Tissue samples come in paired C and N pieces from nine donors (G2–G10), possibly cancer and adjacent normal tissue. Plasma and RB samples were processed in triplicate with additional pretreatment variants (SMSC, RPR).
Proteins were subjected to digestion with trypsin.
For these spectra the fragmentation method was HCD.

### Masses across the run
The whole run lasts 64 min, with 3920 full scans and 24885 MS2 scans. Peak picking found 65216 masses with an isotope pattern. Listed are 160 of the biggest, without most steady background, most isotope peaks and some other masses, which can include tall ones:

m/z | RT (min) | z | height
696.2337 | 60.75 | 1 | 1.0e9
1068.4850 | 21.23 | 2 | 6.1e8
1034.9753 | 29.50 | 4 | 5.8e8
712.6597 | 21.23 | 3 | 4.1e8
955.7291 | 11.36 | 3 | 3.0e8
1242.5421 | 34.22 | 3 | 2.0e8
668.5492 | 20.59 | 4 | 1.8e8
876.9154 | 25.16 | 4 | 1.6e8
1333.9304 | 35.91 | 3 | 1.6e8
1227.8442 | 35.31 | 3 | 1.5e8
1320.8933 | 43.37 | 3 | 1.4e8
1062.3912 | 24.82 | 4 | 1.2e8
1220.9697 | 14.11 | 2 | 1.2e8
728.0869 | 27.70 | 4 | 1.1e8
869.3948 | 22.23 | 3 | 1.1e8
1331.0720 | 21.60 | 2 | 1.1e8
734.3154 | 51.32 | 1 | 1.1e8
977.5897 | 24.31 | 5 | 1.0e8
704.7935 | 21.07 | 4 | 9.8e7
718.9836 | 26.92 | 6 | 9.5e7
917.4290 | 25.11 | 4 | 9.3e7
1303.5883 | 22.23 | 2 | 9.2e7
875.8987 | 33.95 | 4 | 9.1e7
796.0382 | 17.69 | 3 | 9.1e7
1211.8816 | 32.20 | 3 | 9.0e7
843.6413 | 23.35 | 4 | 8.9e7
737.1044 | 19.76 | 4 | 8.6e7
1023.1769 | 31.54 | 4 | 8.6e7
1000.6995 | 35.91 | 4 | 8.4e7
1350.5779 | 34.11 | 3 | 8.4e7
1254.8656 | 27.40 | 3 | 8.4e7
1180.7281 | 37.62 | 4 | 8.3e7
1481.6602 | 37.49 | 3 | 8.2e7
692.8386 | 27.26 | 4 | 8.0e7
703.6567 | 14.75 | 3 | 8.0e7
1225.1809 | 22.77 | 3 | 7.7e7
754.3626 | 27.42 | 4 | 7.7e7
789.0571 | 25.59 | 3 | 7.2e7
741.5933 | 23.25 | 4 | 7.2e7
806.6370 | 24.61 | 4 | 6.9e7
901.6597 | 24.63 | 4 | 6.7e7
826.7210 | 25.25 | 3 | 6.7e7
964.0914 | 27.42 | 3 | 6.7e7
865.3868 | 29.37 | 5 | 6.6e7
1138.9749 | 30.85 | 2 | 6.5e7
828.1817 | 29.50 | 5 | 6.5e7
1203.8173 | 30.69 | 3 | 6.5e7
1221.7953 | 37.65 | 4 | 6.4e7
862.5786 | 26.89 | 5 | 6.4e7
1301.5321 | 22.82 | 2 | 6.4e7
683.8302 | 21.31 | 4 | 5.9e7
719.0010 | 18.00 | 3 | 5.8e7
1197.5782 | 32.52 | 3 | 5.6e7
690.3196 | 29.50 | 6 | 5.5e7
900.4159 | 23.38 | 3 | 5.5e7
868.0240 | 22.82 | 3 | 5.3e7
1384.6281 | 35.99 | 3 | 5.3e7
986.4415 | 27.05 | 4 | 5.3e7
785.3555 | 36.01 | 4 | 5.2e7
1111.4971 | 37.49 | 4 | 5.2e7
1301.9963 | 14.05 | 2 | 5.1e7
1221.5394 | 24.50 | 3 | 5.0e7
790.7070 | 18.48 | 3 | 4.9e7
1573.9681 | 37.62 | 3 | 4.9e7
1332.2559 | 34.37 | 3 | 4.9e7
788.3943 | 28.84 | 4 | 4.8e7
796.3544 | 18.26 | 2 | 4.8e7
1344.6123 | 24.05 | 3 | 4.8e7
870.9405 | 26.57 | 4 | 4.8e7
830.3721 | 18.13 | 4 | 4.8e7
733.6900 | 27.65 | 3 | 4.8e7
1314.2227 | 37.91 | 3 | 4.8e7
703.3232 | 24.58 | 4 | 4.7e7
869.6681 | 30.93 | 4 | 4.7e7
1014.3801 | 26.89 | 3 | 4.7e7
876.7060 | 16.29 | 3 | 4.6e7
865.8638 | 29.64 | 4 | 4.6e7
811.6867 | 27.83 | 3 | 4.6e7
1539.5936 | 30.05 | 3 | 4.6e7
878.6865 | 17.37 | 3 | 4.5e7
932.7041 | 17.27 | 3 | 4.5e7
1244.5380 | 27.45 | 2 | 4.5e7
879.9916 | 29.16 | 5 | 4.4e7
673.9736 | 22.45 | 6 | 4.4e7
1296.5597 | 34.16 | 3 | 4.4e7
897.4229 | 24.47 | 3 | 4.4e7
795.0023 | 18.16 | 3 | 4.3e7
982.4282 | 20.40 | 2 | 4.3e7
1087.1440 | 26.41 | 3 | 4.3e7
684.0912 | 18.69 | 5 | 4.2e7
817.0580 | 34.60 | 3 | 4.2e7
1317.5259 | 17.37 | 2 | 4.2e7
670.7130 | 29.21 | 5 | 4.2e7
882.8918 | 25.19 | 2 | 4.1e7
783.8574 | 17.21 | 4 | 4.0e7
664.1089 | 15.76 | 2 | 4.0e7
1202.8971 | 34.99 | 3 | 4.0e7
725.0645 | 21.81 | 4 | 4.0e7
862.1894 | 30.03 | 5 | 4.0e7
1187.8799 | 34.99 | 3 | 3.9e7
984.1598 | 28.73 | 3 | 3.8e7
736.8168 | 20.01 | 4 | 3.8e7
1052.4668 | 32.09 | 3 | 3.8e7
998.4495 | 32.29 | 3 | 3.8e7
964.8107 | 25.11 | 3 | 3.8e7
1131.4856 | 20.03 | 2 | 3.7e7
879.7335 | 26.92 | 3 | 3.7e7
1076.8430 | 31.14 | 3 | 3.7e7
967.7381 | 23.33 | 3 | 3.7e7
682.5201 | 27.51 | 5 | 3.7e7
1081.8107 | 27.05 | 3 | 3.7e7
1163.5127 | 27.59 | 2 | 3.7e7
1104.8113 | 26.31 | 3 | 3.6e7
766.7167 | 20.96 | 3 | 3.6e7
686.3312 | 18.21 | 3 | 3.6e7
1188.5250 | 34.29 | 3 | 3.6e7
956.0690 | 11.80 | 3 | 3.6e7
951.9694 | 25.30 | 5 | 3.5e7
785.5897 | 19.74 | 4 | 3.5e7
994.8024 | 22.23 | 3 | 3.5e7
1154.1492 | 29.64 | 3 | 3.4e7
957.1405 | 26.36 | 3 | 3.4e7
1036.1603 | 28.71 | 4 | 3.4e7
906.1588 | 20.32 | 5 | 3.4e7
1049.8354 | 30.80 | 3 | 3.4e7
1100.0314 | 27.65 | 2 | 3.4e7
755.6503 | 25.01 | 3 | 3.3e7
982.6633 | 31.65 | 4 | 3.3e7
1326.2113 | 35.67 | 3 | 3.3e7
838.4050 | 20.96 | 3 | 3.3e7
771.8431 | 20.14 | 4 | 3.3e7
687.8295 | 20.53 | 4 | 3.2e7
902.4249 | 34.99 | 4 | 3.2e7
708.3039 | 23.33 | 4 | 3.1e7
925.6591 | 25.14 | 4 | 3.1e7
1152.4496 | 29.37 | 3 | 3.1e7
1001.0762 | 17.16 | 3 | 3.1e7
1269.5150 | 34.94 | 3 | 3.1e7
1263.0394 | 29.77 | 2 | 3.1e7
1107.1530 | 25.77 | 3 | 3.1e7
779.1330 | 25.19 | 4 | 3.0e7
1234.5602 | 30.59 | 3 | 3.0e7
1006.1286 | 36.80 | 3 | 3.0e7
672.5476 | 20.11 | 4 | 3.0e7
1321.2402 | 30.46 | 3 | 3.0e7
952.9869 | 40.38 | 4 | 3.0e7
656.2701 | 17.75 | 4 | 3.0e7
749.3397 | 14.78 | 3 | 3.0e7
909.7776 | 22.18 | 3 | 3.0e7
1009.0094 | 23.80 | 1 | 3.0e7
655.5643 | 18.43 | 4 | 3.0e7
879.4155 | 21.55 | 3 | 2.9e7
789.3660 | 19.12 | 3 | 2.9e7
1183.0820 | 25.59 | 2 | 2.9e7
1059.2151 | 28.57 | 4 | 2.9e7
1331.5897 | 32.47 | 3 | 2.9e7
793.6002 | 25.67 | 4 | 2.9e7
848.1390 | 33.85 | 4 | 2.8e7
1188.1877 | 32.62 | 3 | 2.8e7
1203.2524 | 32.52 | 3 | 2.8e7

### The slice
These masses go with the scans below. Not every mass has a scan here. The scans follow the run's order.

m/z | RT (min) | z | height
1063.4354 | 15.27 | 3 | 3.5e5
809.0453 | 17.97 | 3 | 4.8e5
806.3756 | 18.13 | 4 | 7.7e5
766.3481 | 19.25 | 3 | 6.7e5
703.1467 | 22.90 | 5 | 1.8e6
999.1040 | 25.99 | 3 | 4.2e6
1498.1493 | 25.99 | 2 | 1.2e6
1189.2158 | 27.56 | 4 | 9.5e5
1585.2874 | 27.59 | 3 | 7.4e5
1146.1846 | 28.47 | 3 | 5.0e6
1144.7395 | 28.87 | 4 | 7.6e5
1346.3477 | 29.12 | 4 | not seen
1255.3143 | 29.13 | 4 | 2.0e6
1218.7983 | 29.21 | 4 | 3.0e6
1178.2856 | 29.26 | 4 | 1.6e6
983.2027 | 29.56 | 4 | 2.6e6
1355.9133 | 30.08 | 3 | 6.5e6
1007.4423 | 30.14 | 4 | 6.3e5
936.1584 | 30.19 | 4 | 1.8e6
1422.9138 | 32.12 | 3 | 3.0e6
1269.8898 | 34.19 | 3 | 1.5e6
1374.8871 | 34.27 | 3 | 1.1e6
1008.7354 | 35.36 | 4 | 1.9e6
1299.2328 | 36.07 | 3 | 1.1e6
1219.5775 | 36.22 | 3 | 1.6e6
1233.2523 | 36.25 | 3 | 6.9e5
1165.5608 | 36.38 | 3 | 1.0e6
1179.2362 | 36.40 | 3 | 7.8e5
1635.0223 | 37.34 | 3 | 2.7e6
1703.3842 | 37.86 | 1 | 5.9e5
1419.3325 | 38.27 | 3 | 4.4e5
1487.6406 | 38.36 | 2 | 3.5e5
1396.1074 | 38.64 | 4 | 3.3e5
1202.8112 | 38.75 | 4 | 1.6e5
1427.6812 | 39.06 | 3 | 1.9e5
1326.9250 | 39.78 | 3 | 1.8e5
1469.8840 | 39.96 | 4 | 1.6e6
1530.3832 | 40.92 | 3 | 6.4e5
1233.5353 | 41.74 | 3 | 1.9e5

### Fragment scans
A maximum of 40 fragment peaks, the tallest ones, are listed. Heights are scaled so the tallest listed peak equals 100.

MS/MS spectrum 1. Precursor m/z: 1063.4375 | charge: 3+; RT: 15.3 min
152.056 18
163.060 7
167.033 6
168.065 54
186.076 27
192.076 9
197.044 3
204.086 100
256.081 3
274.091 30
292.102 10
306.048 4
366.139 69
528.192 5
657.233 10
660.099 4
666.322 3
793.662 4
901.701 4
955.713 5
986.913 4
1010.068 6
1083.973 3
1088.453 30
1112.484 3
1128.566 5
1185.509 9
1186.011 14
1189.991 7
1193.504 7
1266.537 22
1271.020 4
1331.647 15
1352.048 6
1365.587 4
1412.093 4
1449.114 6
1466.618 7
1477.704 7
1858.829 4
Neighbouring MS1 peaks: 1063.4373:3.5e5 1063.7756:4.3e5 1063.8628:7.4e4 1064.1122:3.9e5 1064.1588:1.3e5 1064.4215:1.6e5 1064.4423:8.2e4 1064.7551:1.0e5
Labelled peaks: -
Suggested sequence: no reliable match

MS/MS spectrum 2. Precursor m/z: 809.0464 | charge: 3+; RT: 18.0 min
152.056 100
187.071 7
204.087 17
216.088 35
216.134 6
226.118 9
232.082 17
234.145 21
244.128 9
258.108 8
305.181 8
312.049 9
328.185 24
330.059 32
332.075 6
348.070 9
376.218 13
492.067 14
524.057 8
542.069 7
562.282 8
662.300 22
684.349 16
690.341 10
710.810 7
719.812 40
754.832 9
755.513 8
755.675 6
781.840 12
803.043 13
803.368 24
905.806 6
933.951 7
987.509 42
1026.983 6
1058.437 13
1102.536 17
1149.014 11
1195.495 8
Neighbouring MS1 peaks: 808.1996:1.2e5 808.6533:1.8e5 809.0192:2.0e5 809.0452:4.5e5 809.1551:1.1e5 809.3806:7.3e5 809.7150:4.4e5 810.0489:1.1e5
Labelled peaks: 187.071: internal EG, 216.134: a2, 226.118: b2-H2O, 234.145: y2, 244.128: b2, 258.108: internal EGA, 305.181: y3, 376.218: y4, 562.282: y6, 662.300: b14^2, 684.349: y14^2, 690.341: y8, 710.810: b15-H2O^2, 719.812: b15^2, 803.043: prec-H2O^3, 803.368: prec-NH3^3, 933.951: y21^2, 987.509: y11, 1026.983: y23^2, 1058.437: b12, 1102.536: y12, 1149.014: y25^2, 1195.495: b13
Suggested sequence: KDEGEGAAGAGDHKDPSLGAGEAASK, probability 0.99

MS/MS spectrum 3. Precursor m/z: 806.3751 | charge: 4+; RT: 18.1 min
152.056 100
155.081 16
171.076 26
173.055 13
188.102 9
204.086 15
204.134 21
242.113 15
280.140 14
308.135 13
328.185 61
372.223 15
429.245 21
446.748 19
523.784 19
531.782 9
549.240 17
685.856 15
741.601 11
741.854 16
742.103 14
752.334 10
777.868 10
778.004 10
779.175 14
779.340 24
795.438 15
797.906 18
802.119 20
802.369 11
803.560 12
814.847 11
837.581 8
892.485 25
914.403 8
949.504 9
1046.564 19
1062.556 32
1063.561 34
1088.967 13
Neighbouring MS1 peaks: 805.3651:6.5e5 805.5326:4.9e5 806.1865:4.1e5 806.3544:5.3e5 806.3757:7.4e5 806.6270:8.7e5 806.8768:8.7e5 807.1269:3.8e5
Labelled peaks: 173.055: b2, 204.134: y2, 242.113: internal P(+15.99)GA, 308.135: b7^2, 372.223: y4, 429.245: y5, 446.748: y10^2, 523.784: y12^2, 549.240: internal P(+15.99)GAP(+15.99)GH, 741.601: y33^4, 741.854: y33^4 13C, 742.103: y33^4 13C2, 779.340: b17^2, 795.438: y9, 797.906: y18^2, 802.119: prec-NH3^4, 802.369: prec-NH3^4 13C, 814.847: b18^2, 892.485: y10, 949.504: y11, 1046.564: y12, 1088.967: b24^2
Suggested sequence: DGSP(+15.99)GGKGDRGENGSP(+15.99)GAP(+15.99)GAP(+15.99)GHPGPP(+15.99)GPVGPAGK, probability 0.20; else DGSP(+15.99)GGKGDRGENGSP(+15.99)GAPGAP(+15.99)GHP(+15.99)GPP(+15.99)GPVGPAGK, probability 0.05; else DGSP(+15.99)GGKGDRGENGSP(+15.99)GAP(+15.99)GAPGHP(+15.99)GPP(+15.99)GPVGPAGK, probability 0.05
The peaks do not settle the modification site.

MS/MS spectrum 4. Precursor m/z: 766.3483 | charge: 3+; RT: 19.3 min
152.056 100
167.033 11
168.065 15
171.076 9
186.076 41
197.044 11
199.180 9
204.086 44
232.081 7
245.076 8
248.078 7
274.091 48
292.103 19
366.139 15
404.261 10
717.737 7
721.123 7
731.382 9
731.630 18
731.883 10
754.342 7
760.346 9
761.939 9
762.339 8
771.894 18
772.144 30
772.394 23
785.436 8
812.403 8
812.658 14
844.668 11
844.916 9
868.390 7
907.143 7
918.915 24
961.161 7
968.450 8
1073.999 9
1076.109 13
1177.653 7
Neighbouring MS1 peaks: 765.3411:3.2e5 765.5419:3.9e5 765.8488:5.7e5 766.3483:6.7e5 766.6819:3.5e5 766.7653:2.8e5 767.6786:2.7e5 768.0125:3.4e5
Labelled peaks: 245.076: b2, 760.346: prec-H2O^3, 868.390: b19^2
Suggested sequence: DEGEGAAGAGDHKDPSLGAGEAASK, probability 0.60

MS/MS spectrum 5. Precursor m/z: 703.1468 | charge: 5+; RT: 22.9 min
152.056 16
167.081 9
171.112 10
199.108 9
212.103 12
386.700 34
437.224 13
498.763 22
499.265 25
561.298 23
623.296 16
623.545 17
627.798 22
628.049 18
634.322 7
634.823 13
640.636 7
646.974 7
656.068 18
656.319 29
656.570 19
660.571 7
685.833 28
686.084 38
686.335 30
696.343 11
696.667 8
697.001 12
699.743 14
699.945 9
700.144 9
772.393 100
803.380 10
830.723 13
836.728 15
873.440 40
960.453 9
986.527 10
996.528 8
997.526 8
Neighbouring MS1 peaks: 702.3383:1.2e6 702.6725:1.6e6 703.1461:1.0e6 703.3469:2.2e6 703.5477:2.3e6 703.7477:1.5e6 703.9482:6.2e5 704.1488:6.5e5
Labelled peaks: 171.112: a2, 199.108: b2, 386.700: y7^2, 437.224: y8^2, 561.298: y5, 699.743: prec-NH3^5, 699.945: prec-NH3^5 13C, 700.144: prec-NH3^5 13C2, 772.393: y7, 873.440: y8, 960.453: b18-H2O^2, 986.527: y9
Suggested sequence: TPTSLHSHTSSTHHPEVTPTSTTTITPNPTSTR, probability 0.60

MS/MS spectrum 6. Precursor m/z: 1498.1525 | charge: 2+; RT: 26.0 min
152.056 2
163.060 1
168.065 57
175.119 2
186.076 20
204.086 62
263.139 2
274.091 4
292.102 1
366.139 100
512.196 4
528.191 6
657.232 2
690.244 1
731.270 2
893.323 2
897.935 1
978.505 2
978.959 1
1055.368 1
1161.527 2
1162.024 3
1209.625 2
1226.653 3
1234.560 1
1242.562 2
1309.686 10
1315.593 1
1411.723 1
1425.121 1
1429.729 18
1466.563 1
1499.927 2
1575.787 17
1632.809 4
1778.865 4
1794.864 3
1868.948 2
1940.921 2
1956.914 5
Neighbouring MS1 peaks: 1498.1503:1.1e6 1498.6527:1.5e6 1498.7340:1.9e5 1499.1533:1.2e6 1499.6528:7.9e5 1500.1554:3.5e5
Labelled peaks: 168.065: HexNAc-2H2O oxonium, 175.119: y1, 186.076: HexNAc-H2O oxonium, 204.086: HexNAc oxonium, 263.139: b2, 366.139: HexHexNAc oxonium, 512.196: HexHexNAcFuc oxonium, 528.191: Hex2HexNAc oxonium, 897.935: Y3^2, 978.959: Y4^2, 1226.653: Y0, 1429.729: Y1, 1575.787: Y1+Fuc, 1632.809: Y2, 1778.865: Y2+Fuc, 1794.864: Y3, 1956.914: Y4
Suggested sequence: VYVYALNQTR carrying about 1769 Da of N-glycan of unsettled composition, probability 0.90

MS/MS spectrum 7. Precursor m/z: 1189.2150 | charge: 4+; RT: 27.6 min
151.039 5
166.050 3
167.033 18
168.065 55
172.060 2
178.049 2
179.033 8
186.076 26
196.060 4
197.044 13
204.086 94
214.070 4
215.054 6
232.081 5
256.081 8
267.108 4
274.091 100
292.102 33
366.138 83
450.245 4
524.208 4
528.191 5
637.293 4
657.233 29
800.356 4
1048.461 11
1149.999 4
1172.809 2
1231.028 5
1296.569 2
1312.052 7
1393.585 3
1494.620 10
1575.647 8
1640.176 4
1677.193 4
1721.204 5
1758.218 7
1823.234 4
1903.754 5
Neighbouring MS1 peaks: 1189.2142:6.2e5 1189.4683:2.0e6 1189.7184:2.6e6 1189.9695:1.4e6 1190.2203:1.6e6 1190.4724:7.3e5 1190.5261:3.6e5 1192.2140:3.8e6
Labelled peaks: 168.065: HexNAc-2H2O oxonium, 186.076: HexNAc-H2O oxonium, 204.086: HexNAc oxonium, 267.108: b2, 274.091: NeuAc-H2O oxonium, 292.102: NeuAc oxonium, 366.138: HexHexNAc oxonium, 450.245: y3, 524.208: b5, 528.191: Hex2HexNAc oxonium, 637.293: b6, 657.233: HexHexNAcNeuAc oxonium, 800.356: b7, 1048.461: Y1^2, 1149.999: Y2^2, 1231.028: Y3^2, 1312.052: Y4^2
Suggested sequence: EHEGAIYPDN(+2861.00)TTDFQR, probability 0.90

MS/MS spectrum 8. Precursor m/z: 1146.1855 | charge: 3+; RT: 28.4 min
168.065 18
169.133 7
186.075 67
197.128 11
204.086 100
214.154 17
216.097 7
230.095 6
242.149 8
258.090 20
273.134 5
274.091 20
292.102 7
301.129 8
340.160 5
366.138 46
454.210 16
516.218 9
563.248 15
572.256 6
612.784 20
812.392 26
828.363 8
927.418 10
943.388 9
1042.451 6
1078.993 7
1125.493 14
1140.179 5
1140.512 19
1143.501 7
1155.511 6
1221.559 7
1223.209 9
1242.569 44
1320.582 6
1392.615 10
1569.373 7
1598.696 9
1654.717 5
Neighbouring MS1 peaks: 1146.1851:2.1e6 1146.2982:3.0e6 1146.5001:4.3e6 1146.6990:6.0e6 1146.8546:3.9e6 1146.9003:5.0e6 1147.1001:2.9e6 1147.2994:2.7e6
Labelled peaks: 214.154: a2, 242.149: b2, 340.160: internal HTT, 612.784: y10-H2O^2, 812.392: y6, 927.418: y7, 1140.179: prec-H2O^3, 1140.512: prec-NH3^3, 1242.569: y10, 1654.717: y14
Suggested sequence: QLSQATAAATNHTTDN(+0.98)GVGPEEESVDPNQYYK, probability 0.45; else QLSQATAAATN(+0.98)HTTDNGVGPEEESVDPNQYYK, probability 0.10
The peaks do not settle the modification site.

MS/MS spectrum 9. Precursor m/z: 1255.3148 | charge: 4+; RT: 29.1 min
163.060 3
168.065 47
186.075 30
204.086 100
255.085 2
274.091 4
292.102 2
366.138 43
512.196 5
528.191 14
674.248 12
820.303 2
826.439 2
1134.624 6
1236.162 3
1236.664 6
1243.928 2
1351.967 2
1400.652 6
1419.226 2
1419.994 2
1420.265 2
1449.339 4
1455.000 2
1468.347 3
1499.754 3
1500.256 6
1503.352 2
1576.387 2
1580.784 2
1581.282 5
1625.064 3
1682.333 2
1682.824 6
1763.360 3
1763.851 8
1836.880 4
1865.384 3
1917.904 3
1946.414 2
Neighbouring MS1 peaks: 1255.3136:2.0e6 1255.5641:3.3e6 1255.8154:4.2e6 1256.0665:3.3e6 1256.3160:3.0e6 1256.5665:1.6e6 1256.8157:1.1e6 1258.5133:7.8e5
Labelled peaks: -
Suggested sequence: none found

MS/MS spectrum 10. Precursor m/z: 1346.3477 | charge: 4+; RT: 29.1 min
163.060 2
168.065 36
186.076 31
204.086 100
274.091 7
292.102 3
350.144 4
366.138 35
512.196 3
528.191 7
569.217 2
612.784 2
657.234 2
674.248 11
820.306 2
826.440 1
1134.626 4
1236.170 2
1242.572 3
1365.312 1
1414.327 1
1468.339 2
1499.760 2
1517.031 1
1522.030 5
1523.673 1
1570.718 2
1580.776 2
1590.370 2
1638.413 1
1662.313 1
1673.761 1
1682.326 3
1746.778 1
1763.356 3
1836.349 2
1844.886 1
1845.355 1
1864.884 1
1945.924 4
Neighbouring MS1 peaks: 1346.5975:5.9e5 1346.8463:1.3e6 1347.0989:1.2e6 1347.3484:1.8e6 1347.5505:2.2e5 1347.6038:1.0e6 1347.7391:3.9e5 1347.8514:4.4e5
Labelled peaks: -
Suggested sequence: unassigned

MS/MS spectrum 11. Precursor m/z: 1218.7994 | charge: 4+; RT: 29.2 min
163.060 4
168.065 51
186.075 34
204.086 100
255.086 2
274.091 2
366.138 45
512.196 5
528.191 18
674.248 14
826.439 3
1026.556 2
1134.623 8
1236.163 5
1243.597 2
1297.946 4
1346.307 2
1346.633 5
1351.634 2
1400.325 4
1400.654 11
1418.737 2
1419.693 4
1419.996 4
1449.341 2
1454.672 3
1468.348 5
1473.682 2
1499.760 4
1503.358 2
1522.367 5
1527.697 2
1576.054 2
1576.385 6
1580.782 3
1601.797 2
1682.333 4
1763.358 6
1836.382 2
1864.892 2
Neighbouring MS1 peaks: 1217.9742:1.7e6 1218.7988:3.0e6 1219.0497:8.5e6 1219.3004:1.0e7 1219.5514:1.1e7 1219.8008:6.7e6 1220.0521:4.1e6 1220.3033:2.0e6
Labelled peaks: -
Suggested sequence: none found

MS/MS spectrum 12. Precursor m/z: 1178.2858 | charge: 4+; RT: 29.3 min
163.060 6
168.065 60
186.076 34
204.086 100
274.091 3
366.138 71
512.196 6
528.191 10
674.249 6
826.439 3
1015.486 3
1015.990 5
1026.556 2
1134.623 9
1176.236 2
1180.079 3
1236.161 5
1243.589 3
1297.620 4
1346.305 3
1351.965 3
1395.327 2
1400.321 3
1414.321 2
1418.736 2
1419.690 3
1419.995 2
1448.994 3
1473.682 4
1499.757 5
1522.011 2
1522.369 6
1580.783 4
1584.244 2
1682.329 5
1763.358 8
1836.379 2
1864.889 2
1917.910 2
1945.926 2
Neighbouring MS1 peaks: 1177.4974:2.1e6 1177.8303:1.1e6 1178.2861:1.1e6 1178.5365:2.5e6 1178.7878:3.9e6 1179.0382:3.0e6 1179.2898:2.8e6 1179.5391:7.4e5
Labelled peaks: -
Suggested sequence: no reliable match

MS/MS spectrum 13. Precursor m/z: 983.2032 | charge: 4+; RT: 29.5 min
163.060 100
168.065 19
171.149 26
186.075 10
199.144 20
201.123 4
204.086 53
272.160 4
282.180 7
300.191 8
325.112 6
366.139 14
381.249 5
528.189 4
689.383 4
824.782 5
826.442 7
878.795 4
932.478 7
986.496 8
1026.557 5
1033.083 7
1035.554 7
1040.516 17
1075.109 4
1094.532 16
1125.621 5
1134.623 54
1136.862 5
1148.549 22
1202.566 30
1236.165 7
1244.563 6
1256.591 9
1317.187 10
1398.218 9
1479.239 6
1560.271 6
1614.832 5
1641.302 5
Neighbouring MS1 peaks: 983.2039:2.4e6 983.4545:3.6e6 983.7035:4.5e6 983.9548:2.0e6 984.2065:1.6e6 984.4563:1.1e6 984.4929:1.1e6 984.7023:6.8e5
Labelled peaks: 168.065: HexNAc-2H2O oxonium, 171.149: a2, 186.075: HexNAc-H2O oxonium, 199.144: b2, 201.123: internal VT, 204.086: HexNAc oxonium, 272.160: internal TVA, 282.180: b3-H2O, 300.191: b3, 366.139: HexHexNAc oxonium, 381.249: b4-H2O, 528.189: Hex2HexNAc oxonium, 689.383: y6, 826.442: y7, 932.478: Y4^3, 986.496: Y5^3, 1026.557: y9, 1033.083: Y0^2, 1134.623: Y1^2, 1236.165: Y2^2, 1317.187: Y3^2, 1398.218: Y4^2, 1479.239: Y5^2
Suggested sequence: VVTVAALGTN(+1864.63)ISIHKDEIGK, probability 0.90

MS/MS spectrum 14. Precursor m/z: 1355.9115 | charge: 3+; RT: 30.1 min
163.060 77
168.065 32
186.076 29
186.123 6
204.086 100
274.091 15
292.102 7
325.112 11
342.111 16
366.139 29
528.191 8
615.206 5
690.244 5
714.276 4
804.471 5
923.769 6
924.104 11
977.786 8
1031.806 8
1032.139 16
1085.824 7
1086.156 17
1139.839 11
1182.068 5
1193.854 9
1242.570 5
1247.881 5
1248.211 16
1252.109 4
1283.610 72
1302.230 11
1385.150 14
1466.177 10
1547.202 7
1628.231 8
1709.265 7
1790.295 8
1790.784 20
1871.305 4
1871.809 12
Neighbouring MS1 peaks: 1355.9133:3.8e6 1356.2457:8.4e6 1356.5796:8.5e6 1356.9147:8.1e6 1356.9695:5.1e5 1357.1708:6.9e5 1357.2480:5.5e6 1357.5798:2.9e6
Labelled peaks: -
Suggested sequence: unknown

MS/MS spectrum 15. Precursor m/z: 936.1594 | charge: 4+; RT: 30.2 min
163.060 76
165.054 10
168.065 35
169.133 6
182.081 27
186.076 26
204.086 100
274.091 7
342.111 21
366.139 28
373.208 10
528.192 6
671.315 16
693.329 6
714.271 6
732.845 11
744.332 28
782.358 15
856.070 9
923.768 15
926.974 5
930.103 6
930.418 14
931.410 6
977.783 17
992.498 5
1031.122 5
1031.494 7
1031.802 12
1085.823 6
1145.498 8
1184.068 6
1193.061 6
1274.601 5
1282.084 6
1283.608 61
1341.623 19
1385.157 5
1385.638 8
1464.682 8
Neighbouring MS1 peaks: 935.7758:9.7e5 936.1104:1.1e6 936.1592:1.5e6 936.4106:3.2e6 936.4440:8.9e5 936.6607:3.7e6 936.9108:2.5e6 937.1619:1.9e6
Labelled peaks: -
Suggested sequence: no peptide assigned

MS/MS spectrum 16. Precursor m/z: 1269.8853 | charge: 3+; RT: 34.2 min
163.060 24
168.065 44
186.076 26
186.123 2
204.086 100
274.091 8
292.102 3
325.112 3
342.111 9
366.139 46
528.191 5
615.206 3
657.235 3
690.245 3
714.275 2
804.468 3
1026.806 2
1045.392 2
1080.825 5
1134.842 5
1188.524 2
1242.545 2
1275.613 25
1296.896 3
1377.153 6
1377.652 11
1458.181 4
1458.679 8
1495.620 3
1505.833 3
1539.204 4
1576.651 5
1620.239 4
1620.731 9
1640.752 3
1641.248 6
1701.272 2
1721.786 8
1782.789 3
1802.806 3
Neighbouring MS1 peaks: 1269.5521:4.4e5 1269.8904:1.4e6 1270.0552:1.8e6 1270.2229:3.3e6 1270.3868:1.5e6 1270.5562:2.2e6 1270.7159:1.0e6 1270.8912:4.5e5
Labelled peaks: 168.065: HexNAc-2H2O oxonium, 186.076: HexNAc-H2O oxonium, 186.123: internal GK, 204.086: HexNAc oxonium, 342.111: y2, 366.139: HexHexNAc oxonium, 528.191: Hex2HexNAc oxonium, 615.206: y5, 714.275: y6, 804.468: b8, 1045.392: y9, 1275.613: Y1^2, 1377.153: Y2^2, 1377.652: Y2^2 13C, 1458.181: Y3^2, 1458.679: Y3^2 13C, 1539.204: Y4^2, 1620.239: Y5^2, 1620.731: Y5^2 13C
Suggested sequence: LAGKPTHVNVSVVMAEVDGTC(+57.02)Y carrying about 1460 Da of N-glycan of unsettled composition, probability 0.90

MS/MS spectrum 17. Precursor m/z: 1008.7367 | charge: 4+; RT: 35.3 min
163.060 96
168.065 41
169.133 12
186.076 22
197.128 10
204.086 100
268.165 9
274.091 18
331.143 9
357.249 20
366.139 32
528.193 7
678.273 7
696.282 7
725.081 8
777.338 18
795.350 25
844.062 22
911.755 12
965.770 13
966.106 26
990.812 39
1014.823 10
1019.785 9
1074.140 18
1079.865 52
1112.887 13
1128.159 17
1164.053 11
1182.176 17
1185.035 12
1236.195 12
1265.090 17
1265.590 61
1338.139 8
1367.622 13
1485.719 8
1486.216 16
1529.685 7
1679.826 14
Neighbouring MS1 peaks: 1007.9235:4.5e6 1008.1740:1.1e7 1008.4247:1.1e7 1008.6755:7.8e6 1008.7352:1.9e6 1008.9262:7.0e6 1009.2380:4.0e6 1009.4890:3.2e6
Labelled peaks: 268.165: internal PVA, 678.273: b7-H2O, 696.282: b7, 777.338: b8-H2O, 795.350: b8, 990.812: y26^3, 1079.865: y29^3, 1112.887: y30^3, 1338.139: y23^2, 1485.719: y26^2, 1486.216: y26^2 13C
Suggested sequence: GSESATYVPVAPPTPAWQPEIKPEPAWHDQDETSSVK, probability 0.60

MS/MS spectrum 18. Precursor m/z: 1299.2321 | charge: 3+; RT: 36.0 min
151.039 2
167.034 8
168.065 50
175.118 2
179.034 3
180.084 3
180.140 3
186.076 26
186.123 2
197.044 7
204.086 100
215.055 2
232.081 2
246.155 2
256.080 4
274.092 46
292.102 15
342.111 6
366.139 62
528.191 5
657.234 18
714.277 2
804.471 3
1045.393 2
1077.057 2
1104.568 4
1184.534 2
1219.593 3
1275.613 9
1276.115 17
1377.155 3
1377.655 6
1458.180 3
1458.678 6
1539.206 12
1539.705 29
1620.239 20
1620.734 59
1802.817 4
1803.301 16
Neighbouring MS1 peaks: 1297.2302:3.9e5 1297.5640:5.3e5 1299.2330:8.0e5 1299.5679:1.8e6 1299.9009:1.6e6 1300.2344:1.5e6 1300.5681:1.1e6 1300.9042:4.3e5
Labelled peaks: -
Suggested sequence: unidentified

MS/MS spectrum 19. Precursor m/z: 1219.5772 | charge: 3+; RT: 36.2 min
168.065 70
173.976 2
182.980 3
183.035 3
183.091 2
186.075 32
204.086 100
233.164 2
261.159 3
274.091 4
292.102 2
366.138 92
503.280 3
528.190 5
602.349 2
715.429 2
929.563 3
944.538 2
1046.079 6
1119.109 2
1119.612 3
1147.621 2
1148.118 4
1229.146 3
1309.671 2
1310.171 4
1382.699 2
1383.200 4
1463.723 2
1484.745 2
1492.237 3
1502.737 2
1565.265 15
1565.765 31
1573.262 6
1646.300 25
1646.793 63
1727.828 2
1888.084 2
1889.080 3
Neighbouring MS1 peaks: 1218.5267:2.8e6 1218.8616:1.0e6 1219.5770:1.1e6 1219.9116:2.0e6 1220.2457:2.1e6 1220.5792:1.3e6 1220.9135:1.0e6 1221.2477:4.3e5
Labelled peaks: 168.065: HexNAc-2H2O oxonium, 186.075: HexNAc-H2O oxonium, 204.086: HexNAc oxonium, 233.164: a2, 261.159: b2, 366.138: HexHexNAc oxonium, 503.280: y4, 528.190: Hex2HexNAc oxonium, 602.349: y5, 715.429: y6, 929.563: y8, 944.538: Y0^2, 1046.079: Y1^2, 1119.109: Y1+Fuc^2, 1119.612: Y1+Fuc^2 13C, 1147.621: Y2^2, 1148.118: Y2^2 13C, 1309.671: Y4^2, 1310.171: Y4^2 13C, 1888.084: Y0, 1889.080: Y0 13C
Suggested sequence: IFLKEVNDTLLVNELK with an N-glycan of about 1769 Da, composition not settled, probability 0.90

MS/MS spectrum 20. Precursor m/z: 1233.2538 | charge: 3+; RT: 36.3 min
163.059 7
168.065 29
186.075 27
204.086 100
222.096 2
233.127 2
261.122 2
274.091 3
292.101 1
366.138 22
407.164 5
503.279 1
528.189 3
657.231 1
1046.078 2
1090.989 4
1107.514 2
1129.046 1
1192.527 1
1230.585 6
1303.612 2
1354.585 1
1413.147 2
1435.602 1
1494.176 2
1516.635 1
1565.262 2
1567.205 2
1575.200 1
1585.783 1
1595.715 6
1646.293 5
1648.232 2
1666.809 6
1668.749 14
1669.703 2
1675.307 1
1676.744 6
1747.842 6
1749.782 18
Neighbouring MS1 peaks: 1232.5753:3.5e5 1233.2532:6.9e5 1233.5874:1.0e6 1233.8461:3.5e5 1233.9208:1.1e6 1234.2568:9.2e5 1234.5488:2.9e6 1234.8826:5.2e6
Labelled peaks: -
Suggested sequence: unidentified

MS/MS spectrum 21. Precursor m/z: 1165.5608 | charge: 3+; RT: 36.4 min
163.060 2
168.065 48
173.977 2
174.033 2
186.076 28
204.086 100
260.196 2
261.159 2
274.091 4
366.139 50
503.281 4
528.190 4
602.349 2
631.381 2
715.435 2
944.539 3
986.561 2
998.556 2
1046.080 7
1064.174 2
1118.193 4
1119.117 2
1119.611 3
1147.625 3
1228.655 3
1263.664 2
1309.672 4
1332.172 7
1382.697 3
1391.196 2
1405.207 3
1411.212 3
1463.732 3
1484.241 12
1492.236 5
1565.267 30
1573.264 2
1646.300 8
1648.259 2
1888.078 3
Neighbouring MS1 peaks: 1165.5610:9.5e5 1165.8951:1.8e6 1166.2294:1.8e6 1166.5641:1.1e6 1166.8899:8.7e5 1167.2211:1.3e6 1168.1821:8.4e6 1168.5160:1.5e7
Labelled peaks: 168.065: HexNAc-2H2O oxonium, 186.076: HexNAc-H2O oxonium, 204.086: HexNAc oxonium, 260.196: y2, 261.159: b2, 366.139: HexHexNAc oxonium, 503.281: y4, 528.190: Hex2HexNAc oxonium, 602.349: y5, 631.381: b5, 715.435: y6, 944.539: Y0^2, 1046.080: Y1^2, 1119.117: Y1+Fuc^2, 1119.611: Y1+Fuc^2 13C, 1147.625: Y2^2, 1228.655: Y3^2, 1309.672: Y4^2, 1888.078: Y0
Suggested sequence: IFLKEVNDTLLVNELK, glycosylated (about 1607 Da of glycan, composition uncertain), probability 0.90

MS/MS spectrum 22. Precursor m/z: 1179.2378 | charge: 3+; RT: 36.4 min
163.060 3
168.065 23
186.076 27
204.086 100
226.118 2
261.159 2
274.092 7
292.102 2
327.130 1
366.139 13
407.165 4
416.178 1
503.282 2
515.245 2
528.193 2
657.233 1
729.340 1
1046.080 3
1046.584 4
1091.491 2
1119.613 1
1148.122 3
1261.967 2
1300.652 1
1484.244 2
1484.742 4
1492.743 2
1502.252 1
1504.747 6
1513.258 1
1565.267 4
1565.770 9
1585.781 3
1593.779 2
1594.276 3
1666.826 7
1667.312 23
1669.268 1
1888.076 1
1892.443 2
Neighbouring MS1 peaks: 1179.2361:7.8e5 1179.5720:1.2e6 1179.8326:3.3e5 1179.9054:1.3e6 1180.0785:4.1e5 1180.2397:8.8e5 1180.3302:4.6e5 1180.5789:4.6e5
Labelled peaks: -
Suggested sequence: none found

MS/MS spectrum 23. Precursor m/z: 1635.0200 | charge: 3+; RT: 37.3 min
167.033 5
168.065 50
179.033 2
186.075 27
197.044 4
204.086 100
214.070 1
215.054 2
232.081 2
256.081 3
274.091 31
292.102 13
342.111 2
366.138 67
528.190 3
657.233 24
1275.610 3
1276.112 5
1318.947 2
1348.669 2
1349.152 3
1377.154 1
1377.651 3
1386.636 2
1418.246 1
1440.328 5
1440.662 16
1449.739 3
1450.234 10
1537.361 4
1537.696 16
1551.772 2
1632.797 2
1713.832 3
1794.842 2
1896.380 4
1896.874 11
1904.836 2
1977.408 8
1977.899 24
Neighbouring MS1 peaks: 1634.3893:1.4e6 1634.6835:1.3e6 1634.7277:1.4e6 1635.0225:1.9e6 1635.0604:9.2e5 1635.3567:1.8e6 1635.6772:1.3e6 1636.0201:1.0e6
Labelled peaks: -
Suggested sequence: unknown

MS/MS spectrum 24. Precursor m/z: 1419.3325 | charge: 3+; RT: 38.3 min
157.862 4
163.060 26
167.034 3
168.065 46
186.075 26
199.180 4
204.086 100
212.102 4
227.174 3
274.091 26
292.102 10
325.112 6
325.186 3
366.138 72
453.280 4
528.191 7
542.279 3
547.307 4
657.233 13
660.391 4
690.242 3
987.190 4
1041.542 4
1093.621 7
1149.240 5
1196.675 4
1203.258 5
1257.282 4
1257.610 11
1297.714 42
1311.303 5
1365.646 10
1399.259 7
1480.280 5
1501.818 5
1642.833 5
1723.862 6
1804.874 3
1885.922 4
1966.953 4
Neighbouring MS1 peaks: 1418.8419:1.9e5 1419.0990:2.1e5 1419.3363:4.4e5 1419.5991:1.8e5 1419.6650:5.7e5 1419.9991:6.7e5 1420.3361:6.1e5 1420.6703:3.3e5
Labelled peaks: 168.065: HexNAc-2H2O oxonium, 186.075: HexNAc-H2O oxonium, 199.180: a2, 204.086: HexNAc oxonium, 212.102: internal PN, 227.174: b2, 325.186: internal PNL, 366.138: HexHexNAc oxonium, 453.280: internal PNLK, 528.191: Hex2HexNAc oxonium, 542.279: b5, 547.307: y5, 660.391: y6, 987.190: Y3^3, 1093.621: b10, 1297.714: Y1^2, 1399.259: Y2^2, 1480.280: Y3^2
Suggested sequence: IIEGEPNLKVPGNVTAVLGETLK with an N-glycan of about 1865 Da, composition not settled, probability 0.90

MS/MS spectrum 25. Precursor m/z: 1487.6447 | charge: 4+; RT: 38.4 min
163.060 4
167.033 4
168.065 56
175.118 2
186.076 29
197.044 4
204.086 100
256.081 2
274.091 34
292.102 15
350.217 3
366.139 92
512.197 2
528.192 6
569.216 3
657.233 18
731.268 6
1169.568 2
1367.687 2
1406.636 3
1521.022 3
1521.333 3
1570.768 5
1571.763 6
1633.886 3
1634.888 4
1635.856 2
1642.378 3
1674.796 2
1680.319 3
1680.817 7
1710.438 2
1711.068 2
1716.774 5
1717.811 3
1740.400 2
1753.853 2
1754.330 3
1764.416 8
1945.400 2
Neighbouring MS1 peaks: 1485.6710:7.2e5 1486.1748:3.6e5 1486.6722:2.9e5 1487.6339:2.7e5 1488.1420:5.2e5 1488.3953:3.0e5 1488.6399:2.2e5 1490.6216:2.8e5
Labelled peaks: -
Suggested sequence: unassigned

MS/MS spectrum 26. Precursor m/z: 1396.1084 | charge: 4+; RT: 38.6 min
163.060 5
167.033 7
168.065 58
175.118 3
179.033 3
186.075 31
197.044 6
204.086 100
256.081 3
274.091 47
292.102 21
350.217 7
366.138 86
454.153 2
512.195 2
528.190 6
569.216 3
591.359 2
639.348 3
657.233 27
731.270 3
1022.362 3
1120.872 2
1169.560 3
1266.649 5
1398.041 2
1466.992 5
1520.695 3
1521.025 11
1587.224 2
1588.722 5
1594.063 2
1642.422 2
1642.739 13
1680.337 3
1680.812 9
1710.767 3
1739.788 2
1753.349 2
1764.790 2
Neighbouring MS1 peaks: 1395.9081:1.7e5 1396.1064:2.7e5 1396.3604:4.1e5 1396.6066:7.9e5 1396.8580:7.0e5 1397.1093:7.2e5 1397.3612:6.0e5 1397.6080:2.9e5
Labelled peaks: -
Suggested sequence: not identified

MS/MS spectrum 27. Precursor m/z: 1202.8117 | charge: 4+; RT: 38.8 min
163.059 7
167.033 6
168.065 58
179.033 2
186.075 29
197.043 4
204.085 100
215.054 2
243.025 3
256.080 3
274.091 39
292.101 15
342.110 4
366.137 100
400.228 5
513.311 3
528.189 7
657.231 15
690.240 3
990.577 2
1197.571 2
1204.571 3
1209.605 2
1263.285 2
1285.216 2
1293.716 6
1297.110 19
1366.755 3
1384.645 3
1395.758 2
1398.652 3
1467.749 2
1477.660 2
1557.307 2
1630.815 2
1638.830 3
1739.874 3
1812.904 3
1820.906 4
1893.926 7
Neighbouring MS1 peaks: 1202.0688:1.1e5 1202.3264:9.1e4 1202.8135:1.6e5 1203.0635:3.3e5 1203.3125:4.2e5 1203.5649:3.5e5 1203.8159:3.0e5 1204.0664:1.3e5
Labelled peaks: -
Suggested sequence: no reliable match

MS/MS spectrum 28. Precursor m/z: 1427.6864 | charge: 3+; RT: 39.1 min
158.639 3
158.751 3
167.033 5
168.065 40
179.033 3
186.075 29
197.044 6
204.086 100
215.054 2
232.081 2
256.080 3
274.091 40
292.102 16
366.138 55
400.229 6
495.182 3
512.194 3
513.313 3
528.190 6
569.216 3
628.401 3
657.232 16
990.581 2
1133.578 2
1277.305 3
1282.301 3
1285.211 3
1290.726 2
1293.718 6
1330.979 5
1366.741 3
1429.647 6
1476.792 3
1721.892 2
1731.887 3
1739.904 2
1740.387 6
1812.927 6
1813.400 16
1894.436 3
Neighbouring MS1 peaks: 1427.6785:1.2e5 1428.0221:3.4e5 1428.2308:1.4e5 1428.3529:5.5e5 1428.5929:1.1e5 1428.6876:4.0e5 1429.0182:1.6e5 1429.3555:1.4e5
Labelled peaks: -
Suggested sequence: not identified

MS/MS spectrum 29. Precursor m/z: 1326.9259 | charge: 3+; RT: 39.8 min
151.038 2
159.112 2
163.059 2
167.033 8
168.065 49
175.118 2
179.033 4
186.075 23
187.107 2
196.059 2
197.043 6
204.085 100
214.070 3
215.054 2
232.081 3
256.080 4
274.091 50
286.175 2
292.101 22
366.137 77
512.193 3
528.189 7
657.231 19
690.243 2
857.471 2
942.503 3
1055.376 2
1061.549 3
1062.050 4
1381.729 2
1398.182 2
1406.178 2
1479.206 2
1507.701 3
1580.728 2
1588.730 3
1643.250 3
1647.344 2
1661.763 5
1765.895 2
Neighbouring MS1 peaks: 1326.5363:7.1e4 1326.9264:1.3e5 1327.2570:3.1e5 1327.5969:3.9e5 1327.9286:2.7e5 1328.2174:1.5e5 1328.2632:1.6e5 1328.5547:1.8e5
Labelled peaks: -
Suggested sequence: none found

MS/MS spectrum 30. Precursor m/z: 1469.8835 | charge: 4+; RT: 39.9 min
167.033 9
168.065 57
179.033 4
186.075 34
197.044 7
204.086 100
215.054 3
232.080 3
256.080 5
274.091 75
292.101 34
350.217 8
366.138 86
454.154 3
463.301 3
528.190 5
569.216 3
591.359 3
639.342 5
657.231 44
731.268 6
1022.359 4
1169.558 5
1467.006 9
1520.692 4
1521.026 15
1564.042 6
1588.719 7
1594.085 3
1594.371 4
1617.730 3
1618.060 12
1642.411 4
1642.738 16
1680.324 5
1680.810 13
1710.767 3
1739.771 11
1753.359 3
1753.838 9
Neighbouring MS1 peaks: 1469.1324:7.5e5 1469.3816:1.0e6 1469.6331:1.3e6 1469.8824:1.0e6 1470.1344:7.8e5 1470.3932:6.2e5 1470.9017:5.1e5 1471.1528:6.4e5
Labelled peaks: -
Suggested sequence: no confident match

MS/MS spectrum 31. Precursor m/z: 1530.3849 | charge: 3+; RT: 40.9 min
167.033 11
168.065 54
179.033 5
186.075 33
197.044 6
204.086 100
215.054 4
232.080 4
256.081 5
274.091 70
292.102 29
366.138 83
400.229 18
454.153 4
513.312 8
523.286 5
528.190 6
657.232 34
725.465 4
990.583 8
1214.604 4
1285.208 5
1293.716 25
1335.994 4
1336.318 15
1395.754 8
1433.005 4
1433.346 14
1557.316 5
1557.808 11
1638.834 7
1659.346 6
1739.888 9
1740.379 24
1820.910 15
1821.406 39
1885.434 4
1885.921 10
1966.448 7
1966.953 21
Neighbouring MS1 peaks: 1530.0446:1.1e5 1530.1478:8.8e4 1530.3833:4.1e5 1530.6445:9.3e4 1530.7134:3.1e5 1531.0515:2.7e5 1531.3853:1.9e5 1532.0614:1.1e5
Labelled peaks: -
Suggested sequence: no peptide assigned

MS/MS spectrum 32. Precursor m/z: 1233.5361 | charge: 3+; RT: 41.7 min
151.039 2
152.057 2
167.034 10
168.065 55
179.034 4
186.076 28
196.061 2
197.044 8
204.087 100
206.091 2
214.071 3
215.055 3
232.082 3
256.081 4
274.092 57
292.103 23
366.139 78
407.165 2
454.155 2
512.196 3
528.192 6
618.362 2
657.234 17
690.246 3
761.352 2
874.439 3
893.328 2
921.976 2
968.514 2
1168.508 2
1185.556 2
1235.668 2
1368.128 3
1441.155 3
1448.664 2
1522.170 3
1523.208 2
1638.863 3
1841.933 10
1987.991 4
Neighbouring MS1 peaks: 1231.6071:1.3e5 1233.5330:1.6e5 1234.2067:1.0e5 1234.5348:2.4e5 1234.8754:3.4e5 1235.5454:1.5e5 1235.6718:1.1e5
Labelled peaks: 168.065: HexNAc-2H2O oxonium, 186.076: HexNAc-H2O oxonium, 204.087: HexNAc oxonium, 274.092: NeuAc-H2O oxonium, 292.103: NeuAc oxonium, 366.139: HexHexNAc oxonium, 512.196: HexHexNAcFuc oxonium, 528.192: Hex2HexNAc oxonium, 618.362: y5, 657.234: HexHexNAcNeuAc oxonium, 761.352: b7, 874.439: b8, 1638.863: Y0, 1841.933: Y1, 1987.991: Y1+Fuc
Suggested sequence: MTQESALIFPFLN(+2059.73)K, probability 0.90

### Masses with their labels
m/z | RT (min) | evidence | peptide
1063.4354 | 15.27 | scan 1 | unassigned
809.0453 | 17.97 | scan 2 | KDEGEGAAGAGDHKDPSLGAGEAASK
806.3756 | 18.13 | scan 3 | DGSP(+15.99)GGKGDRGENGSP(+15.99)GAP(+15.99)GAP(+15.99)GHPGPP(+15.99)GPVGPAGK (only a guess)
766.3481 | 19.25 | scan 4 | DEGEGAAGAGDHKDPSLGAGEAASK (uncertain)
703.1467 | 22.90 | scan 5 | TPTSLHSHTSSTHHPEVTPTSTTTITPNPTSTR (uncertain)
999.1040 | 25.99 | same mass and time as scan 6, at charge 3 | VYVYALNQTR with an N-glycan of about 1769 Da, composition not settled
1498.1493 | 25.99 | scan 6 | VYVYALNQTR carrying about 1769 Da of N-glycan of unsettled composition
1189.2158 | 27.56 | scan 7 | EHEGAIYPDN(+2861.00)TTDFQR
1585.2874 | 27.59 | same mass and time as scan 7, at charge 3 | EHEGAIYPDN(+2861.00)TTDFQR
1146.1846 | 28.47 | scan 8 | QLSQATAAATNHTTDN(+0.98)GVGPEEESVDPNQYYK (only a guess)
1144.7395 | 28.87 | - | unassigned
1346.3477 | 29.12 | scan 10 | unassigned
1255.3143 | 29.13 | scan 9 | unassigned
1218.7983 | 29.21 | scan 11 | unassigned
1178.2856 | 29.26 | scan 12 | unassigned
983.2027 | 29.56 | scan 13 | VVTVAALGTN(+1864.63)ISIHKDEIGK
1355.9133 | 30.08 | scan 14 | unassigned
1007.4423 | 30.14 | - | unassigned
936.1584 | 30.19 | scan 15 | unassigned
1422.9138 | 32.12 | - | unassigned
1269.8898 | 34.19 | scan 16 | LAGKPTHVNVSVVMAEVDGTC(+57.02)Y plus an N-glycan near 1460 Da; its composition is open
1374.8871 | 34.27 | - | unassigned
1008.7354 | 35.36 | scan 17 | GSESATYVPVAPPTPAWQPEIKPEPAWHDQDETSSVK (uncertain)
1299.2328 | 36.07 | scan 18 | unassigned
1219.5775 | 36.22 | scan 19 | IFLKEVNDTLLVNELK, glycosylated (about 1769 Da of glycan, composition uncertain)
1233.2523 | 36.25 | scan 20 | unassigned
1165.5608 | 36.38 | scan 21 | IFLKEVNDTLLVNELK carrying about 1607 Da of N-glycan of unsettled composition
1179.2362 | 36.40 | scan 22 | unassigned
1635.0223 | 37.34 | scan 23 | unassigned
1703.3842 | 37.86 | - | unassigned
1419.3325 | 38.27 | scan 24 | IIEGEPNLKVPGNVTAVLGETLK carrying about 1865 Da of N-glycan of unsettled composition
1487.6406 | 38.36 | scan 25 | unassigned
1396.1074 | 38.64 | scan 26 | unassigned
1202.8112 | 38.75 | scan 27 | unassigned
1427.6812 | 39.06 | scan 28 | unassigned
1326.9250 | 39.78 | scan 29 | unassigned
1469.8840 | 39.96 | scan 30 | unassigned
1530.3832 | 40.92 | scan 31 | unassigned
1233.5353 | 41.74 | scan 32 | MTQESALIFPFLN(+2059.73)K